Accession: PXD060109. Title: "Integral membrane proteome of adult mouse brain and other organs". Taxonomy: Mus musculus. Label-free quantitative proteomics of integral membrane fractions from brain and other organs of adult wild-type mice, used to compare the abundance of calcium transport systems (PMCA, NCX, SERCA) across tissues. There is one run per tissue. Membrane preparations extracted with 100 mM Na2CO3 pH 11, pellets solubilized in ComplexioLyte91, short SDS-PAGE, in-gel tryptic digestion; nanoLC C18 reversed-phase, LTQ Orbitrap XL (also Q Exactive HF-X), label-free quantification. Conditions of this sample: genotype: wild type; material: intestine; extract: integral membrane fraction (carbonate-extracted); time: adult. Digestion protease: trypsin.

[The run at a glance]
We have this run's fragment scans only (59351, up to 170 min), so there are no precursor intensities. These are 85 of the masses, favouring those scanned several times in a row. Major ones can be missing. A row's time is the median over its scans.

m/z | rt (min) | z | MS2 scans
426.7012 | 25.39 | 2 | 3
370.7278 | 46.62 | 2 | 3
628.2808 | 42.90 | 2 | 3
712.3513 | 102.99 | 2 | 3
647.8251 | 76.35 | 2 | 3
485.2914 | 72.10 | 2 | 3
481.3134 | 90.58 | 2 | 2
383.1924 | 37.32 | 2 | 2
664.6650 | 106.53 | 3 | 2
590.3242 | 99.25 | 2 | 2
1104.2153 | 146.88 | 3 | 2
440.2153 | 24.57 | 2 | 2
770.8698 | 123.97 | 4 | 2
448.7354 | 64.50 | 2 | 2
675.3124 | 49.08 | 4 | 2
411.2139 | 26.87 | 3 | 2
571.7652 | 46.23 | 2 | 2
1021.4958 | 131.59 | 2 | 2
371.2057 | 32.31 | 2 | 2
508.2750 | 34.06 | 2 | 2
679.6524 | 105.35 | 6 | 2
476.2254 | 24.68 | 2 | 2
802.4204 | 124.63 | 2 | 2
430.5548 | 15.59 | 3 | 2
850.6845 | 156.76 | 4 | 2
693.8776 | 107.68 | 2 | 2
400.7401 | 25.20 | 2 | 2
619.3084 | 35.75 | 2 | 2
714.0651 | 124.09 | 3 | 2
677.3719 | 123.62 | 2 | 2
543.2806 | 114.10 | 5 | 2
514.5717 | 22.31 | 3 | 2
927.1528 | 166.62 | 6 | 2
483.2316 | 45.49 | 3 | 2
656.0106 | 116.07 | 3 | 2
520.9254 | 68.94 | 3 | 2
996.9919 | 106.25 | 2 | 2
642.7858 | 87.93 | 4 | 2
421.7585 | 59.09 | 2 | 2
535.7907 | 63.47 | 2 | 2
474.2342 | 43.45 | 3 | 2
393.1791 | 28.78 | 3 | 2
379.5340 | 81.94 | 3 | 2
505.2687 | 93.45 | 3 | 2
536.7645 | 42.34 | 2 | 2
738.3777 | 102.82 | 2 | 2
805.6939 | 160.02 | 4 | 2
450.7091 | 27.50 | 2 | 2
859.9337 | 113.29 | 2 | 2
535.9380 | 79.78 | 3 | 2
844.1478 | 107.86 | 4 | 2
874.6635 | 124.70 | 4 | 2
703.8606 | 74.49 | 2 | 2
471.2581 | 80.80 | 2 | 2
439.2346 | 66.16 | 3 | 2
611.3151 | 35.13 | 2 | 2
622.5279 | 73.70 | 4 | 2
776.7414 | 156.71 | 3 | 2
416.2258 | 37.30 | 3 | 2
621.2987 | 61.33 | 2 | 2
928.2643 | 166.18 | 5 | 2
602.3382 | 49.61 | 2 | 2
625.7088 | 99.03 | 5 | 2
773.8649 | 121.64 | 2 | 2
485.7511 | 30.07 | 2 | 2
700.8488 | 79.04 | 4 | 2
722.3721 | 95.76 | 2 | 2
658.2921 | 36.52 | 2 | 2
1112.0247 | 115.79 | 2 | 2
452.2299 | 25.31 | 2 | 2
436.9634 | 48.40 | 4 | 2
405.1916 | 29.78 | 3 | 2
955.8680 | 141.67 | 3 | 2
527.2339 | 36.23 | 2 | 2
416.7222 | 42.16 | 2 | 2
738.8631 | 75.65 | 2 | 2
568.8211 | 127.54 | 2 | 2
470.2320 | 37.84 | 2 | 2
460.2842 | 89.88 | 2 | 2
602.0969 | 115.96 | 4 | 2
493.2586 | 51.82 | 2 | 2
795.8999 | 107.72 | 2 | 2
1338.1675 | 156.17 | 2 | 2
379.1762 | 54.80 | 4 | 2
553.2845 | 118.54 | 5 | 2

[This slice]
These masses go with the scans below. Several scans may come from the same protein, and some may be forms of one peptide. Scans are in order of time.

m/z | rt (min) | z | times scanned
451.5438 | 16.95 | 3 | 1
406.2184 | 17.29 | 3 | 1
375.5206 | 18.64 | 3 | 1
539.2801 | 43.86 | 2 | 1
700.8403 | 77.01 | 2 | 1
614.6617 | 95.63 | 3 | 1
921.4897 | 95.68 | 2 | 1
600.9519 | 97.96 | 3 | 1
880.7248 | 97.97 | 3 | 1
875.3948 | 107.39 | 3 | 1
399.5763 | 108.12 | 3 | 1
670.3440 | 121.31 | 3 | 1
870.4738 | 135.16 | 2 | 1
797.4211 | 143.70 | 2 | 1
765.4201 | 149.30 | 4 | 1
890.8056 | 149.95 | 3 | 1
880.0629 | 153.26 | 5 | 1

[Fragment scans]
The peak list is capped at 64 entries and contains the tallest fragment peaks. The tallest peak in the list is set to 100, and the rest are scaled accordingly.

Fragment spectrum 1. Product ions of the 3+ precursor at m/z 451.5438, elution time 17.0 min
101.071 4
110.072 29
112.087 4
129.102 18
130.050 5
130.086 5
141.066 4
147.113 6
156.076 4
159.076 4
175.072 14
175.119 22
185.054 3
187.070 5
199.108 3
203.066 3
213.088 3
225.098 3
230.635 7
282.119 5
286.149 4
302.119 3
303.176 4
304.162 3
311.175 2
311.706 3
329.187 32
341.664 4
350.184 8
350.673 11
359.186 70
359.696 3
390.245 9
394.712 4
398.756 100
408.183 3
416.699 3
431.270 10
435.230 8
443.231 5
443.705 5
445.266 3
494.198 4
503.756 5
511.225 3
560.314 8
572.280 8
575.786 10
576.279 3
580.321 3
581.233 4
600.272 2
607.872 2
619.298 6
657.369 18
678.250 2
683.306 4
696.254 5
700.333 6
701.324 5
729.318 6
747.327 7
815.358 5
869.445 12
Sequence: DSGSHPDPEKQR
How sure: very strong, 99%
Annotated peaks: {"Q immonium": 101.071, "H immonium": 110.072, "R-NH3 immonium": 112.087, "a2": 175.072, "y1": 175.119, "b2-H2O": 185.054, "b2": 203.066, "b6-H2O²⁺": 282.119, "y2-NH3": 286.149, "y2": 303.176, "y5²⁺": 329.187, "y3": 431.270, "y7²⁺": 435.230, "y8²⁺": 503.756, "y4": 560.314, "y10²⁺": 575.786, "b6": 581.233, "y11²⁺": 619.298, "y5": 657.369, "b7-H2O": 678.250, "b7": 696.254, "y7": 869.445}

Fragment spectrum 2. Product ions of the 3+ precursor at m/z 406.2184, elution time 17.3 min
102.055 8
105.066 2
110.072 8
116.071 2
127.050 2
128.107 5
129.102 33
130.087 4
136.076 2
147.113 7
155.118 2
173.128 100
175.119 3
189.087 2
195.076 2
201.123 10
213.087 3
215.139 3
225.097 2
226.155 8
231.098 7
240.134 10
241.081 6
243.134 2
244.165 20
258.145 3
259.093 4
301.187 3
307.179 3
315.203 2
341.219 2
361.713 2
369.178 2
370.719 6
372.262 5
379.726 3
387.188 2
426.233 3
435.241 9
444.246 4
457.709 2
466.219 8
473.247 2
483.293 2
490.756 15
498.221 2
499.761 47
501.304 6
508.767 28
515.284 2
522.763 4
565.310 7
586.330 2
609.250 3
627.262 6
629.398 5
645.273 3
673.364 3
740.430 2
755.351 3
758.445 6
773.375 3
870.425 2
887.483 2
Sequence: SIEEEKEKPK
How sure: very strong, 99%
Annotated peaks: {"E immonium": 102.055, "y1-H2O": 129.102, "y1-NH3": 130.087, "y1": 147.113, "a2": 173.128, "b2": 201.123, "int IE-CO": 215.139, "y2-H2O": 226.155, "int EE-CO": 231.098, "int EK-H2O": 240.134, "int EE-H2O": 241.081, "int IE": 243.134, "y2": 244.165, "int EK": 258.145, "int EE": 259.093, "y5²⁺": 315.203, "int EEK-H2O": 369.178, "y6-H2O²⁺": 370.719, "y3": 372.262, "y6²⁺": 379.726, "int EEK": 387.188, "y7-H2O²⁺": 435.241, "y7²⁺": 444.246, "y4-H2O": 483.293, "y8-H2O²⁺": 499.761, "y4": 501.304, "y8²⁺": 508.767, "int EKEK": 515.284, "y9²⁺": 565.310, "y5": 629.398, "y6-H2O": 740.430, "y6": 758.445, "y7": 887.483}

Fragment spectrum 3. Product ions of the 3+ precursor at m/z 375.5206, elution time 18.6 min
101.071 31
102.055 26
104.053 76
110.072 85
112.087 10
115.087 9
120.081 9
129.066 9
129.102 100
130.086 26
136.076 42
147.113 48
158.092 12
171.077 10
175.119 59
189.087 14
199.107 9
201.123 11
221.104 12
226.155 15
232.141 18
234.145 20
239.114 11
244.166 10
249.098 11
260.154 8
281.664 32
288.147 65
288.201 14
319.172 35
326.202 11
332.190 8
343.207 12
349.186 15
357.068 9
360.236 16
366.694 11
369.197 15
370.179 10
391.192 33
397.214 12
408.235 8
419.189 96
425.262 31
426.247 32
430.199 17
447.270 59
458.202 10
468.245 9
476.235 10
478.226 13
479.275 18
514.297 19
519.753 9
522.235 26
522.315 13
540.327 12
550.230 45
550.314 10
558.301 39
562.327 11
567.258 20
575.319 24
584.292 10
Sequence: RMMMQSGRK
How sure: very strong, 99%
Annotated peaks: {"Q immonium": 101.071, "M immonium": 104.053, "R-NH3 immonium": 112.087, "y1-H2O": 129.102, "y1-NH3": 130.086, "y1": 147.113, "a2": 260.154, "b2": 288.147, "y3-NH3": 343.207, "y3": 360.236, "a3": 391.192, "b3": 419.189, "y4": 447.270, "a4": 522.235, "b4": 550.230, "y5-NH3": 558.301, "y5": 575.319}
Likely also present: RPPGAAPESSR/3 at m/z 375.53, with y1 175.119, y3 349.186, b4 408.235, y4 478.226, b5 479.275

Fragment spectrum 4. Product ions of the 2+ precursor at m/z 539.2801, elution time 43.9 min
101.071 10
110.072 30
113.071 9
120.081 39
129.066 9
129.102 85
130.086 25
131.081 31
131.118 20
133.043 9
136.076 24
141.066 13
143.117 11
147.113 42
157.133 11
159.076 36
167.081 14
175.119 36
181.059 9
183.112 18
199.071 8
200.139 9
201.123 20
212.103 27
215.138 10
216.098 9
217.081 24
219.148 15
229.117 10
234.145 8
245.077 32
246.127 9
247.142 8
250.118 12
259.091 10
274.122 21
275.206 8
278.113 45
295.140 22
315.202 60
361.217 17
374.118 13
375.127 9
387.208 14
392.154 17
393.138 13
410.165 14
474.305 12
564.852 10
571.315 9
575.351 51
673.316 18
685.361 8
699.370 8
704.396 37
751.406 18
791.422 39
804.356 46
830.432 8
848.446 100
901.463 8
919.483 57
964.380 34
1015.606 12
Sequence: ASAGSETLSVR
How sure: very strong, 99%
Annotated peaks: {"a2": 131.081, "b2-H2O": 141.066, "b2": 159.076, "y1": 175.119, "b3-H2O": 212.103, "int SAG": 216.098, "y3": 361.217, "y7-H2O²⁺": 387.208, "y4": 474.305, "y5": 575.351, "y6": 704.396, "y7": 791.422, "y8-H2O": 830.432, "y8": 848.446, "y9-H2O": 901.463, "y9": 919.483}

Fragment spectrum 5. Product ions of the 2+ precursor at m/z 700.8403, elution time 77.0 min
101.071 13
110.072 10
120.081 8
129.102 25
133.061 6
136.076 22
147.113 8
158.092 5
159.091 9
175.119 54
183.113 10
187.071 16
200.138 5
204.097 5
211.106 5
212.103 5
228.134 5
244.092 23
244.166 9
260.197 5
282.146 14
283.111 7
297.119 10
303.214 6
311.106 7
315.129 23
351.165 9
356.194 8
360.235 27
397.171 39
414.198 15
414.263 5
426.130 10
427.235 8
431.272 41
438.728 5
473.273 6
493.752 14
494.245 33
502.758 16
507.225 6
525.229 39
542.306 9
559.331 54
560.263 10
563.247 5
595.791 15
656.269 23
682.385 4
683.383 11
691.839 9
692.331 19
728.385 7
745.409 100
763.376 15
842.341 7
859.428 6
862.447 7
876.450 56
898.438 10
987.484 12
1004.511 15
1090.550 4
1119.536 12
Sequence: [Gln->pyro-Glu]-QVADQMWQAGKR
How sure: very strong, 99%
Annotated peaks: {"Q immonium": 101.071, "y1-NH3": 158.092, "W immonium": 159.091, "y1": 175.119, "a2": 183.113, "int AD": 187.071, "b2": 211.106, "int DQ": 244.092, "b3": 282.146, "y2": 303.214, "int ADQ": 315.129, "y3": 360.235, "b4": 397.171, "int VADQ": 414.198, "y4": 431.272, "y7²⁺": 438.728, "y8-NH3²⁺": 494.245, "y8²⁺": 502.758, "b5": 525.229, "y5-NH3": 542.306, "y5": 559.331, "y10²⁺": 595.791, "b6": 656.269, "parent-H2O²⁺": 691.839, "parent-NH3²⁺": 692.331, "y6-NH3": 728.385, "y6": 745.409, "b7": 842.341, "y7-NH3": 859.428, "y7": 876.450, "y8-NH3": 987.484, "y8": 1004.511, "y9": 1119.536}

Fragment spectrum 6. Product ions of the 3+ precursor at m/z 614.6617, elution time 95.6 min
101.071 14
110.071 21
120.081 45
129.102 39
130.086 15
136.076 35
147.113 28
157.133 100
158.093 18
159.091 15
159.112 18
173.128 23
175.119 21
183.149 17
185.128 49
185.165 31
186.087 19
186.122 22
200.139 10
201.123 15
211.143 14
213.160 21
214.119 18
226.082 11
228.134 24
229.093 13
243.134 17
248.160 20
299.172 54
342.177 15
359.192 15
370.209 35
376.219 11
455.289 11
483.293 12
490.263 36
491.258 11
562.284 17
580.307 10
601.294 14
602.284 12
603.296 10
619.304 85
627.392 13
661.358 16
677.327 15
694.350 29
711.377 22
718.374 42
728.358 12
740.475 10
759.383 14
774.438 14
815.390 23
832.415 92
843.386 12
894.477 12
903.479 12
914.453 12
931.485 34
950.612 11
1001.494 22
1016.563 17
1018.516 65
Sequence: ALNALNNLSVNVENQTK
How sure: very strong, 99%
Annotated peaks: {"Q immonium": 101.071, "y1-H2O": 129.102, "y1-NH3": 130.086, "y1": 147.113, "a2": 157.133, "int NA-CO": 158.093, "int LS-CO": 173.128, "b2": 185.128, "int NA": 186.087, "int VN-CO": 186.122, "int LN-CO": 200.139, "int LS": 201.123, "int VN": 214.119, "int LN": 228.134, "int NN": 229.093, "y2": 248.160, "b3": 299.172, "int LNN": 342.177, "y3-NH3": 359.192, "b4": 370.209, "y3": 376.219, "b5": 483.293, "y4": 490.263, "b6-NH3": 580.307, "y5-H2O": 601.294, "y5-NH3": 602.284, "y5": 619.304, "b7-NH3": 694.350, "b7": 711.377, "y6": 718.374, "y7-NH3": 815.390, "y7": 832.415, "y8-NH3": 914.453, "y8": 931.485, "y9-NH3": 1001.494, "y9": 1018.516}
Likely also present: LVIEIVAENTK/2 at m/z 614.86, with b2 213.160, b4 455.289, y5 562.284, y7 774.438, y8 903.479, y9 1016.563

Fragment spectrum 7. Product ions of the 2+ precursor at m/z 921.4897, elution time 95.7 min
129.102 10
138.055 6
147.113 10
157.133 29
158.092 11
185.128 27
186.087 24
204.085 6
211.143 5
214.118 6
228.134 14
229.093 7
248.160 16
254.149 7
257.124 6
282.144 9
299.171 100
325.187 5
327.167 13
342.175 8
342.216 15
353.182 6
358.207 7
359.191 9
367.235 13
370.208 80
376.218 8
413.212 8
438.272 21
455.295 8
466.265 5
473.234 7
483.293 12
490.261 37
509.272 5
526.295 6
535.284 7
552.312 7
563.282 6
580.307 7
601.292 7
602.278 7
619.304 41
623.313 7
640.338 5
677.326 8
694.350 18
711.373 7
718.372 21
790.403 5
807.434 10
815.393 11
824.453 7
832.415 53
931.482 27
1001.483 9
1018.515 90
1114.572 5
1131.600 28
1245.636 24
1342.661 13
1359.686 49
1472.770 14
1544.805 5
The same neutral mass as scan 6, at another charge and at about the same time. The peaks in common include that scan's y2, y3, y4, y5, y6, y7, y8 and y9.
Sequence: ALNALNNLSVNVENQTK
How sure: very strong, 99%
Annotated peaks: {"y1-H2O": 129.102, "y1": 147.113, "a2": 157.133, "int NA-CO": 158.092, "b2": 185.128, "int NA": 186.087, "int VN": 214.118, "int LN": 228.134, "int NN": 229.093, "y2": 248.160, "b3-NH3": 282.144, "b3": 299.171, "int LNN": 342.175, "b4-NH3": 353.182, "y3-H2O": 358.207, "y3-NH3": 359.191, "b4": 370.208, "y3": 376.218, "int NALN": 413.212, "a5": 455.295, "b5-NH3": 466.265, "y4-NH3": 473.234, "b5": 483.293, "y4": 490.261, "b6-NH3": 580.307, "y5-H2O": 601.292, "y5-NH3": 602.278, "y5": 619.304, "b7-NH3": 694.350, "b7": 711.373, "y6": 718.372, "b8-NH3": 807.434, "y7-NH3": 815.393, "b8": 824.453, "y7": 832.415, "y8": 931.482, "y9-NH3": 1001.483, "y9": 1018.515, "y10-NH3": 1114.572, "y10": 1131.600, "y11": 1245.636, "y12-NH3": 1342.661, "y12": 1359.686, "y13": 1472.770}

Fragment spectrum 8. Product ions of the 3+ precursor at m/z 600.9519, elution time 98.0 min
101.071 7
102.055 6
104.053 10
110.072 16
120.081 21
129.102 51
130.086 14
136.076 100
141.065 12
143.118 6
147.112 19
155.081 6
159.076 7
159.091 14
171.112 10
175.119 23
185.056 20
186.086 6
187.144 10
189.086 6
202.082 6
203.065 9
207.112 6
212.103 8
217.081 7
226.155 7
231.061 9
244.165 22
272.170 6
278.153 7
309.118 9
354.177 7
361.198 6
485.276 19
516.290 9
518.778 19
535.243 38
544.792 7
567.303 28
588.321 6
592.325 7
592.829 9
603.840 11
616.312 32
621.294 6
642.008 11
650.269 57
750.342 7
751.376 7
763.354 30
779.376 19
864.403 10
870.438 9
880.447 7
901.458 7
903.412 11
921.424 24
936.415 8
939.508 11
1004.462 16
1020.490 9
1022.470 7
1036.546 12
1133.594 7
Sequence: KGADIMYTGTLDC[Propionamide]WR
How sure: strong, 90%
Annotated peaks: {"M immonium": 104.053, "b3-H2O²⁺": 120.081, "Y immonium": 136.076, "int TG-H2O": 141.065, "int TG": 159.076, "W immonium": 159.091, "y1": 175.119, "b4-H2O": 354.177, "y2": 361.198, "b5": 485.276, "y3": 535.243, "a6": 588.321, "b6": 616.312, "y4": 650.269, "a7": 751.376, "y5": 763.354, "b7": 779.376, "y6": 864.403, "y7-H2O": 903.412, "y7": 921.424, "y8-H2O": 1004.462, "b10-H2O": 1020.490, "y8": 1022.470}

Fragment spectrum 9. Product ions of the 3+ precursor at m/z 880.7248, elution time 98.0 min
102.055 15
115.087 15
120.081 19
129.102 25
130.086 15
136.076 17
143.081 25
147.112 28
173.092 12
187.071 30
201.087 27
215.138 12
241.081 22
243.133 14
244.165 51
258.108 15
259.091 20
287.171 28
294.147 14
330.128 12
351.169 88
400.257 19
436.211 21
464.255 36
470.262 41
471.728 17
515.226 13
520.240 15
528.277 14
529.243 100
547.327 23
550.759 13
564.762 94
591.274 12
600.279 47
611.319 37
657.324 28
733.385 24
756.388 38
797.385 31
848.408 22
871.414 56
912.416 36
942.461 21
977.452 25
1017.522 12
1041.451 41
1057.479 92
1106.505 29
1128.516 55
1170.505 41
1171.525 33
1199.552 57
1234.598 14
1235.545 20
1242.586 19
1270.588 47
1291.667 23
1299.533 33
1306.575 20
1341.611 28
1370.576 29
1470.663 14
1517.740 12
Sequence: LREEEVDADAAAAEEEDGEFLGM[Oxidation]K
How sure: very strong, 99%
Annotated peaks: {"E immonium": 102.055, "int AA-CO": 115.087, "F immonium": 120.081, "y1-H2O": 129.102, "y1-NH3": 130.086, "int AA": 143.081, "y1": 147.112, "int AE-CO": 173.092, "int DA": 187.071, "int AE": 201.087, "int EE-H2O": 241.081, "int ADA": 258.108, "int EE": 259.091, "y3-CH4SO": 287.171, "y2": 294.147, "int AEE": 330.128, "y3": 351.169, "y4-CH4SO": 400.257, "b7²⁺": 436.211, "y4": 464.255, "b8²⁺": 471.728, "b9-H2O²⁺": 520.240, "b4": 528.277, "b9²⁺": 529.243, "y5-CH4SO": 547.327, "b10²⁺": 564.762, "b11-H2O²⁺": 591.274, "b11²⁺": 600.279, "y5": 611.319, "b5": 657.324, "y7-CH4SO": 733.385, "b6": 756.388, "y7": 797.385, "y8-CH4SO": 848.408, "b7": 871.414, "y8": 912.416, "y9-CH4SO": 977.452, "y9": 1041.451, "b9": 1057.479, "y10-CH4SO": 1106.505, "b10": 1128.516, "y10": 1170.505, "b11": 1199.552, "y11-CH4SO": 1235.545, "b12": 1270.588, "y11": 1299.533, "y12-CH4SO": 1306.575, "y12": 1370.576, "b14": 1470.663}

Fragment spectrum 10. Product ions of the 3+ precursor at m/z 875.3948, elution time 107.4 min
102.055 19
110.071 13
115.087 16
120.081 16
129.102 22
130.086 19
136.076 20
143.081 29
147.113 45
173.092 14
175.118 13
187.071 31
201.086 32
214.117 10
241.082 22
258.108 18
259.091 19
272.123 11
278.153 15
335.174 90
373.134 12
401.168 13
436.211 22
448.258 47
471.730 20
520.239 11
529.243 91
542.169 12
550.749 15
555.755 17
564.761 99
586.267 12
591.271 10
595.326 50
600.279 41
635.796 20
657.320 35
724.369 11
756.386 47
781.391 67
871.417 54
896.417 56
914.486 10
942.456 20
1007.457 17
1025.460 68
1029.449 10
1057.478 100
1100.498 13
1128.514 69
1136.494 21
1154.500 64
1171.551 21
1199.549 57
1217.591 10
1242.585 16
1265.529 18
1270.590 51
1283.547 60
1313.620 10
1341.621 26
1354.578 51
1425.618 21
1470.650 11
Compared with scan 9, this peptide measures about 15.99 Da lighter. The peaks in common include scan 9's b9, b9²⁺, b10, b10²⁺, b11, b11²⁺, b12 and y1. Moved by the same mass: that scan's y2 to 278.153, y3 to 335.174, y4 to 448.258, y5 to 595.326, y7 to 781.391.
Sequence: LREEEVDADAAAAEEEDGEFLGMK
How sure: very strong, 99%
Annotated peaks: {"E immonium": 102.055, "int AA-CO": 115.087, "F immonium": 120.081, "y1-H2O": 129.102, "y1-NH3": 130.086, "int AA": 143.081, "y1": 147.113, "int AE-CO": 173.092, "int DA": 187.071, "int AE": 201.086, "int AAA": 214.117, "int EE-H2O": 241.082, "int ADA": 258.108, "int EE": 259.091, "int AAE": 272.123, "y2": 278.153, "y3": 335.174, "int DADA": 373.134, "int VDAD": 401.168, "b7²⁺": 436.211, "y4": 448.258, "b8²⁺": 471.730, "b9-H2O²⁺": 520.239, "b9²⁺": 529.243, "b10-H2O²⁺": 555.755, "b10²⁺": 564.761, "b11-H2O²⁺": 591.271, "y5": 595.326, "b11²⁺": 600.279, "b12²⁺": 635.796, "b5": 657.320, "y6": 724.369, "b6": 756.386, "y7": 781.391, "b7": 871.417, "y8": 896.417, "b8": 942.456, "y9-H2O": 1007.457, "y9": 1025.460, "b9": 1057.478, "b10": 1128.514, "y10-H2O": 1136.494, "y10": 1154.500, "a11": 1171.551, "b11": 1199.549, "y11-H2O": 1265.529, "b12": 1270.590, "y11": 1283.547, "b13": 1341.621, "y12": 1354.578, "y13": 1425.618}

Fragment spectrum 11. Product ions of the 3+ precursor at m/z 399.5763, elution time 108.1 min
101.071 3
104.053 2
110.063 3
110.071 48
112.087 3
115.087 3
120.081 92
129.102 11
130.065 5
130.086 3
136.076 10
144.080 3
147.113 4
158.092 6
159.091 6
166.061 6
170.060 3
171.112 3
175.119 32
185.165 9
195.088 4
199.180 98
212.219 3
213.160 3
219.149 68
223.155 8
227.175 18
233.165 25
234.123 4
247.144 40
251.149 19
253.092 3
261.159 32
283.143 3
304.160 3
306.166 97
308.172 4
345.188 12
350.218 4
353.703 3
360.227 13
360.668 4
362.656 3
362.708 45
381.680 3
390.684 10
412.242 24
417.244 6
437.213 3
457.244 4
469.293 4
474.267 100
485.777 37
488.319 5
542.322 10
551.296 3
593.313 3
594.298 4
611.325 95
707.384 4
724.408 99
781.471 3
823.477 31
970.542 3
Sequence: LLFVLHGLER
How sure: very strong, 99%
Annotated peaks: {"H immonium": 110.071, "R-NH3 immonium": 112.087, "F immonium": 120.081, "y1-NH3": 158.092, "int GL": 171.112, "y1": 175.119, "int VL-CO": 185.165, "int HG": 195.088, "a2": 199.180, "int VL": 213.160, "int FV-CO": 219.149, "int LH-CO": 223.155, "b2": 227.175, "int LF-CO": 233.165, "int FV": 247.144, "int LH": 251.149, "int LF": 261.159, "y2": 304.160, "y5²⁺": 306.166, "int LHG": 308.172, "int VLH": 350.218, "y6-H2O²⁺": 353.703, "int LFV": 360.227, "y6²⁺": 362.708, "y7²⁺": 412.242, "y3": 417.244, "int HGLE": 437.213, "y4-NH3": 457.244, "y4": 474.267, "y8²⁺": 485.777, "y9²⁺": 542.322, "y5-H2O": 593.313, "y5-NH3": 594.298, "y5": 611.325, "y6-NH3": 707.384, "y6": 724.408, "y7": 823.477, "y8": 970.542}

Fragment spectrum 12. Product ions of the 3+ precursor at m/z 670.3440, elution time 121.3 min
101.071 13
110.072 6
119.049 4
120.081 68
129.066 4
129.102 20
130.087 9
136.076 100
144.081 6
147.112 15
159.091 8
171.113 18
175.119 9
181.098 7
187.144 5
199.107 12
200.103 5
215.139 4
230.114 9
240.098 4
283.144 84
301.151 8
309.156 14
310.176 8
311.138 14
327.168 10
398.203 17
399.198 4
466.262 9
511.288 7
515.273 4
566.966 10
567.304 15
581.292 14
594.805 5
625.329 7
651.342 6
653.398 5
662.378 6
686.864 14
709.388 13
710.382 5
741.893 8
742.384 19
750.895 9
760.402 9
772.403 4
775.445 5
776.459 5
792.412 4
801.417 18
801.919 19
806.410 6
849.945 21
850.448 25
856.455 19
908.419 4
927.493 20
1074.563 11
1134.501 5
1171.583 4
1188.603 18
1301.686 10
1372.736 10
Sequence: YFPTQALNFAFKDK[Formyl]YK
How sure: strong, 90%
Annotated peaks: {"Q immonium": 101.071, "F immonium": 120.081, "y1-H2O": 129.102, "y1-NH3": 130.087, "Y immonium": 136.076, "y1": 147.112, "int PT-CO": 171.113, "int PT-H2O": 181.098, "int PT": 199.107, "int QA": 200.103, "int TQ": 230.114, "a2": 283.144, "int TQA": 301.151, "int PTQ-H2O": 309.156, "y2": 310.176, "b2": 311.138, "int PTQ": 327.168, "int PTQA": 398.203, "y3": 466.262, "int PTQAL": 511.288, "y14³⁺": 566.966, "y14³⁺ M+1": 567.304, "y4": 581.292, "y9²⁺": 594.805, "int PTQALN": 625.329, "y10²⁺": 651.342, "y11²⁺": 686.864, "y5": 709.388, "y12-H2O²⁺": 741.893, "y12-NH3²⁺": 742.384, "y12²⁺": 750.895, "y13-H2O²⁺": 792.412, "y13²⁺": 801.417, "y13²⁺ M+1": 801.919, "y14²⁺": 849.945, "y14²⁺ M+1": 850.448, "y6": 856.455, "y7": 927.493, "y8": 1074.563, "y9-NH3": 1171.583, "y9": 1188.603, "y10": 1301.686}

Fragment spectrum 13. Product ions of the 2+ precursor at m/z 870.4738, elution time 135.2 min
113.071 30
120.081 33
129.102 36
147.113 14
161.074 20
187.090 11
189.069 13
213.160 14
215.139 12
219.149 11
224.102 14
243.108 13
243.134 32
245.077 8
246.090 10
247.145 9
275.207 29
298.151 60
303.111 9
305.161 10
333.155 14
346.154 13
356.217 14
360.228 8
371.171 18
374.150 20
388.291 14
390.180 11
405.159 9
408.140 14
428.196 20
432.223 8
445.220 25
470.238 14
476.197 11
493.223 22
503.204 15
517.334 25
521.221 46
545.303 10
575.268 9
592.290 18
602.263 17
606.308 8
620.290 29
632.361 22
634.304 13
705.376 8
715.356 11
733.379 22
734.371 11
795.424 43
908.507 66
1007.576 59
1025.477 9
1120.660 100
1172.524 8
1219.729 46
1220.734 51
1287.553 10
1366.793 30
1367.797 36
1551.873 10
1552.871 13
Sequence: GMGGAFVLVLYDEIKK
How sure: very strong, 99%
Annotated peaks: {"F immonium": 120.081, "y1-H2O": 129.102, "y1": 147.113, "a2": 161.074, "b2": 189.069, "int VL": 213.160, "int EI-CO": 215.139, "int FV-CO": 219.149, "int EI": 243.134, "int DE": 245.077, "b3": 246.090, "int FV": 247.145, "y2": 275.207, "b4": 303.111, "int GGAF": 333.155, "a5": 346.154, "int FVL": 360.228, "b5": 374.150, "y3": 388.291, "int YDE": 408.140, "a6": 493.223, "b6-H2O": 503.204, "y4": 517.334, "b6": 521.221, "a7": 592.290, "b7": 620.290, "y5": 632.361, "b8-H2O": 715.356, "y6": 795.424, "y7": 908.507, "y8": 1007.576, "y9": 1120.660, "y10": 1219.729, "y10 M+1": 1220.734, "y11": 1366.793, "y11 M+1": 1367.797, "y14": 1551.873, "y14 M+1": 1552.871}

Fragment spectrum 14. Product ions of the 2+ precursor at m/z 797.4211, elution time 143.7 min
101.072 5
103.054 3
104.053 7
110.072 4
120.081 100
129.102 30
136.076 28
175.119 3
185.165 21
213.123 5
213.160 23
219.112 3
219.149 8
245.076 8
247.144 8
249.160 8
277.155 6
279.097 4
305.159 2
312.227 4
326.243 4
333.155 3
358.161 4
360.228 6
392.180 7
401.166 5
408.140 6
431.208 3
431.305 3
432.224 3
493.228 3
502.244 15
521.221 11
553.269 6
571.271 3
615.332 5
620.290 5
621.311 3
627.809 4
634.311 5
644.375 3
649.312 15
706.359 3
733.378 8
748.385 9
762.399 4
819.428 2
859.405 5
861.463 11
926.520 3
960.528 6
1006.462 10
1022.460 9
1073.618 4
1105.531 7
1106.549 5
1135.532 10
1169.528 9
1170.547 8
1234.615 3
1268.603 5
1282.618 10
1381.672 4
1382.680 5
Sequence: no peptide assigned

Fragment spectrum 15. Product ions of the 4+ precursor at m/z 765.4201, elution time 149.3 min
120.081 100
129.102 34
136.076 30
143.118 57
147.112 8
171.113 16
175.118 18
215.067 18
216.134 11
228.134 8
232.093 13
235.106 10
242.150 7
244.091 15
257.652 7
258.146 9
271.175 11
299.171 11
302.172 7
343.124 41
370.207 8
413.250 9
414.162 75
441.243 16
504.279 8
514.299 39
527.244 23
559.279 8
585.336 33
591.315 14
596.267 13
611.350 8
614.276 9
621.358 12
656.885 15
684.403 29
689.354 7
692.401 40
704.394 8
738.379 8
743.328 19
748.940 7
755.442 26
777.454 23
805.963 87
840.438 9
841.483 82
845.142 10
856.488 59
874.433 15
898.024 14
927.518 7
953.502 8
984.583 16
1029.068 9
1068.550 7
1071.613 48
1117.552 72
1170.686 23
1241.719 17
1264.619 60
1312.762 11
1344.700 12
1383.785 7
Sequence: [Acetyl]-GDQALSFLKDFLAGGIAAAVSKTAVAPIER
How sure: very strong, 99%
Annotated peaks: {"F immonium": 120.081, "int GI-CO": 143.118, "int GI": 171.113, "y1": 175.118, "b2": 215.067, "int SK": 216.134, "int GGI": 228.134, "int SF": 235.106, "int LAG": 242.150, "int DQ": 244.091, "y4²⁺": 257.652, "int AVS": 258.146, "int LAGG": 299.171, "b3": 343.124, "b4": 414.162, "int FLKD": 504.279, "y4": 514.299, "b5": 527.244, "b10²⁺": 559.279, "y5": 585.336, "b6-H2O": 596.267, "b6": 614.276, "y12²⁺": 621.358, "y13²⁺": 656.885, "y6": 684.403, "b12²⁺": 689.354, "y14²⁺": 692.401, "b7-H2O": 743.328, "y15²⁺": 748.940, "y7": 755.442, "y16²⁺": 777.454, "y17²⁺": 805.963, "y18²⁺": 841.483, "y8": 856.488, "b8": 874.433, "y19²⁺": 898.024, "y9": 984.583, "y21²⁺": 1029.068, "y10": 1071.613, "b10": 1117.552, "y11": 1170.686, "y12": 1241.719, "b11": 1264.619, "y13": 1312.762, "y14": 1383.785}

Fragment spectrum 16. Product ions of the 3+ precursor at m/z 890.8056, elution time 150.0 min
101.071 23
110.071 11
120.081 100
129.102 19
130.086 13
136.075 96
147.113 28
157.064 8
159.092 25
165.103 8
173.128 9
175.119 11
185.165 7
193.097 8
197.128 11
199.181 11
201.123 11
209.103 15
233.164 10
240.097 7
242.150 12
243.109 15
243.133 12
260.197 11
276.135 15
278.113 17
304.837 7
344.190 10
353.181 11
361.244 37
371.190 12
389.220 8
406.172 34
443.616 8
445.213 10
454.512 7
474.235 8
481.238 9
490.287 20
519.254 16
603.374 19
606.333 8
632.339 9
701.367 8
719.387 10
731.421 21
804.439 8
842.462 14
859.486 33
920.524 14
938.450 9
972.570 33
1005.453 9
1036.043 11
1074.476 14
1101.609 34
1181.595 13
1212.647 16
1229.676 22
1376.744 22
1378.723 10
Sequence: YNQLLSLEGYLFQELQQLETLK
How sure: very strong, 99%
Annotated peaks: {"Q immonium": 101.071, "F immonium": 120.081, "y1-H2O": 129.102, "y1-NH3": 130.086, "Y immonium": 136.075, "y1": 147.113, "int LS-CO": 173.128, "int LS": 201.123, "int QL": 242.150, "int NQ": 243.109, "int LE": 243.133, "y2": 260.197, "int FQ": 276.135, "b2": 278.113, "int QEL-H2O": 353.181, "y3": 361.244, "int QEL": 371.190, "int LFQ": 389.220, "b3": 406.172, "y4": 490.287, "b4": 519.254, "y5": 603.374, "y10-H2O²⁺": 606.333, "b5": 632.339, "b6-H2O": 701.367, "y7-NH3": 842.462, "y7": 859.486, "y8": 972.570, "y9": 1101.609, "y10-NH3": 1212.647, "y10": 1229.676, "y11": 1376.744}

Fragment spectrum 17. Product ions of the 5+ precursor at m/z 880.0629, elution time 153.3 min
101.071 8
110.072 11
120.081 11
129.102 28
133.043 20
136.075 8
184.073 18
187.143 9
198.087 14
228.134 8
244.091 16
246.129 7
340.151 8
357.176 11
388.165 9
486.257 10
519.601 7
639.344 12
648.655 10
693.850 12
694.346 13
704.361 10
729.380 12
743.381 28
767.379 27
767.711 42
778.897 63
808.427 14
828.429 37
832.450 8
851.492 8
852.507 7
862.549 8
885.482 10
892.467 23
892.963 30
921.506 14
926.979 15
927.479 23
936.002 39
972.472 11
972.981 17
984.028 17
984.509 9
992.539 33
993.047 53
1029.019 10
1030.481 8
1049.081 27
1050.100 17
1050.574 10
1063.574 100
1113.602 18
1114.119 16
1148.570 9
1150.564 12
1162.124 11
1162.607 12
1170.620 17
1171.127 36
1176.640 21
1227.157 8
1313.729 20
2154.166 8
Sequence: KLEDFAKPENVDVAVQC[Carbamidomethyl]LNELITNTLQHIPDVLTYLSR
How sure: very strong, 99%
Annotated peaks: {"Q immonium": 101.071, "H immonium": 110.072, "F immonium": 120.081, "C(cam) immonium": 133.043, "Y immonium": 136.075, "int VQ": 228.134, "int EN": 244.091, "int LNE": 357.176, "int VQC[Carbamidomethyl]": 388.165, "b4": 486.257, "b14³⁺": 519.601, "y5": 639.344, "b17³⁺": 648.655, "b12²⁺": 693.850, "b12²⁺ M+1": 694.346, "b6": 704.361, "b13²⁺": 743.381, "b20³⁺": 767.379, "b20³⁺ M+1": 767.711, "b14²⁺": 778.897, "b15²⁺": 828.429, "b7": 832.450, "y7": 851.492, "y15²⁺": 885.482, "b16²⁺": 892.467, "b16²⁺ M+1": 892.963, "y16-NH3²⁺": 927.479, "y16²⁺": 936.002, "b17²⁺": 972.472, "b17²⁺ M+1": 972.981, "y17-NH3²⁺": 984.028, "y17²⁺": 992.539, "y17²⁺ M+1": 993.047, "b18²⁺": 1029.019, "y18²⁺": 1049.081, "y9": 1063.574, "y19²⁺": 1113.602, "b20²⁺": 1150.564, "y20-NH3²⁺": 1162.124, "y20²⁺": 1170.620, "y20²⁺ M+1": 1171.127, "y10": 1176.640, "y21²⁺": 1227.157, "y11": 1313.729}

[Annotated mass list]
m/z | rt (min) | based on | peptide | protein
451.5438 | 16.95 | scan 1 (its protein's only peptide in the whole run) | DSGSHPDPEKQR | Slc30a2 (rests on one peptide)
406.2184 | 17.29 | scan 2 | SIEEEKEKPK | Aig1
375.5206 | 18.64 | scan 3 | RMMMQSGRK | Slc25a4 (or a close relative)
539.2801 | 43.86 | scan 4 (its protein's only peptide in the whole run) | ASAGSETLSVR | Dnajc22 (rests on one peptide)
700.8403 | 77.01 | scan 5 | [Gln->pyro-Glu]-QVADQMWQAGKR | Yipf3
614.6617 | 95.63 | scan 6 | ALNALNNLSVNVENQTK | Armc10
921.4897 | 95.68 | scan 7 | ALNALNNLSVNVENQTK | Armc10
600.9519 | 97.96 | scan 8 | KGADIMYTGTLDC[Propionamide]WR | Slc25a4
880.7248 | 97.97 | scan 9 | LREEEVDADAAAAEEEDGEFLGM[Oxidation]K | Yipf3
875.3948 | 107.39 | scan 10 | LREEEVDADAAAAEEEDGEFLGMK | Yipf3
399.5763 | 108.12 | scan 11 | LLFVLHGLER | Nlrx1
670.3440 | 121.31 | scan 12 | YFPTQALNFAFKDK[Formyl]YK | Slc25a4 (or a close relative)
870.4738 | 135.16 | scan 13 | GMGGAFVLVLYDEIKK | Slc25a4 (or a close relative)
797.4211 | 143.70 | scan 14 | unknown | -
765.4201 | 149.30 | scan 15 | [Acetyl]-GDQALSFLKDFLAGGIAAAVSKTAVAPIER | Slc25a4
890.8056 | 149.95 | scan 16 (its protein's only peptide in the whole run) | YNQLLSLEGYLFQELQQLETLK | Tlr12 (rests on one peptide)
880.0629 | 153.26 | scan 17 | KLEDFAKPENVDVAVQC[Carbamidomethyl]LNELITNTLQHIPDVLTYLSR | Fdft1

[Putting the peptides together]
- Scans 3, 8, 12, 13 and 15: 5 peptides of ADP/ATP translocase 1 (Slc25a4, P48962). These scans cover residues 2-31, 81-96, 237-259 and 281-296 of its 298 residues. 3 of the peptides could also come from a close relative.
- Scans 5, 9 and 10: 2 peptides of Protein YIPF3 (Yipf3, Q3UDR8). These scans cover residues 57-80 and 89-100 of its 347 residues.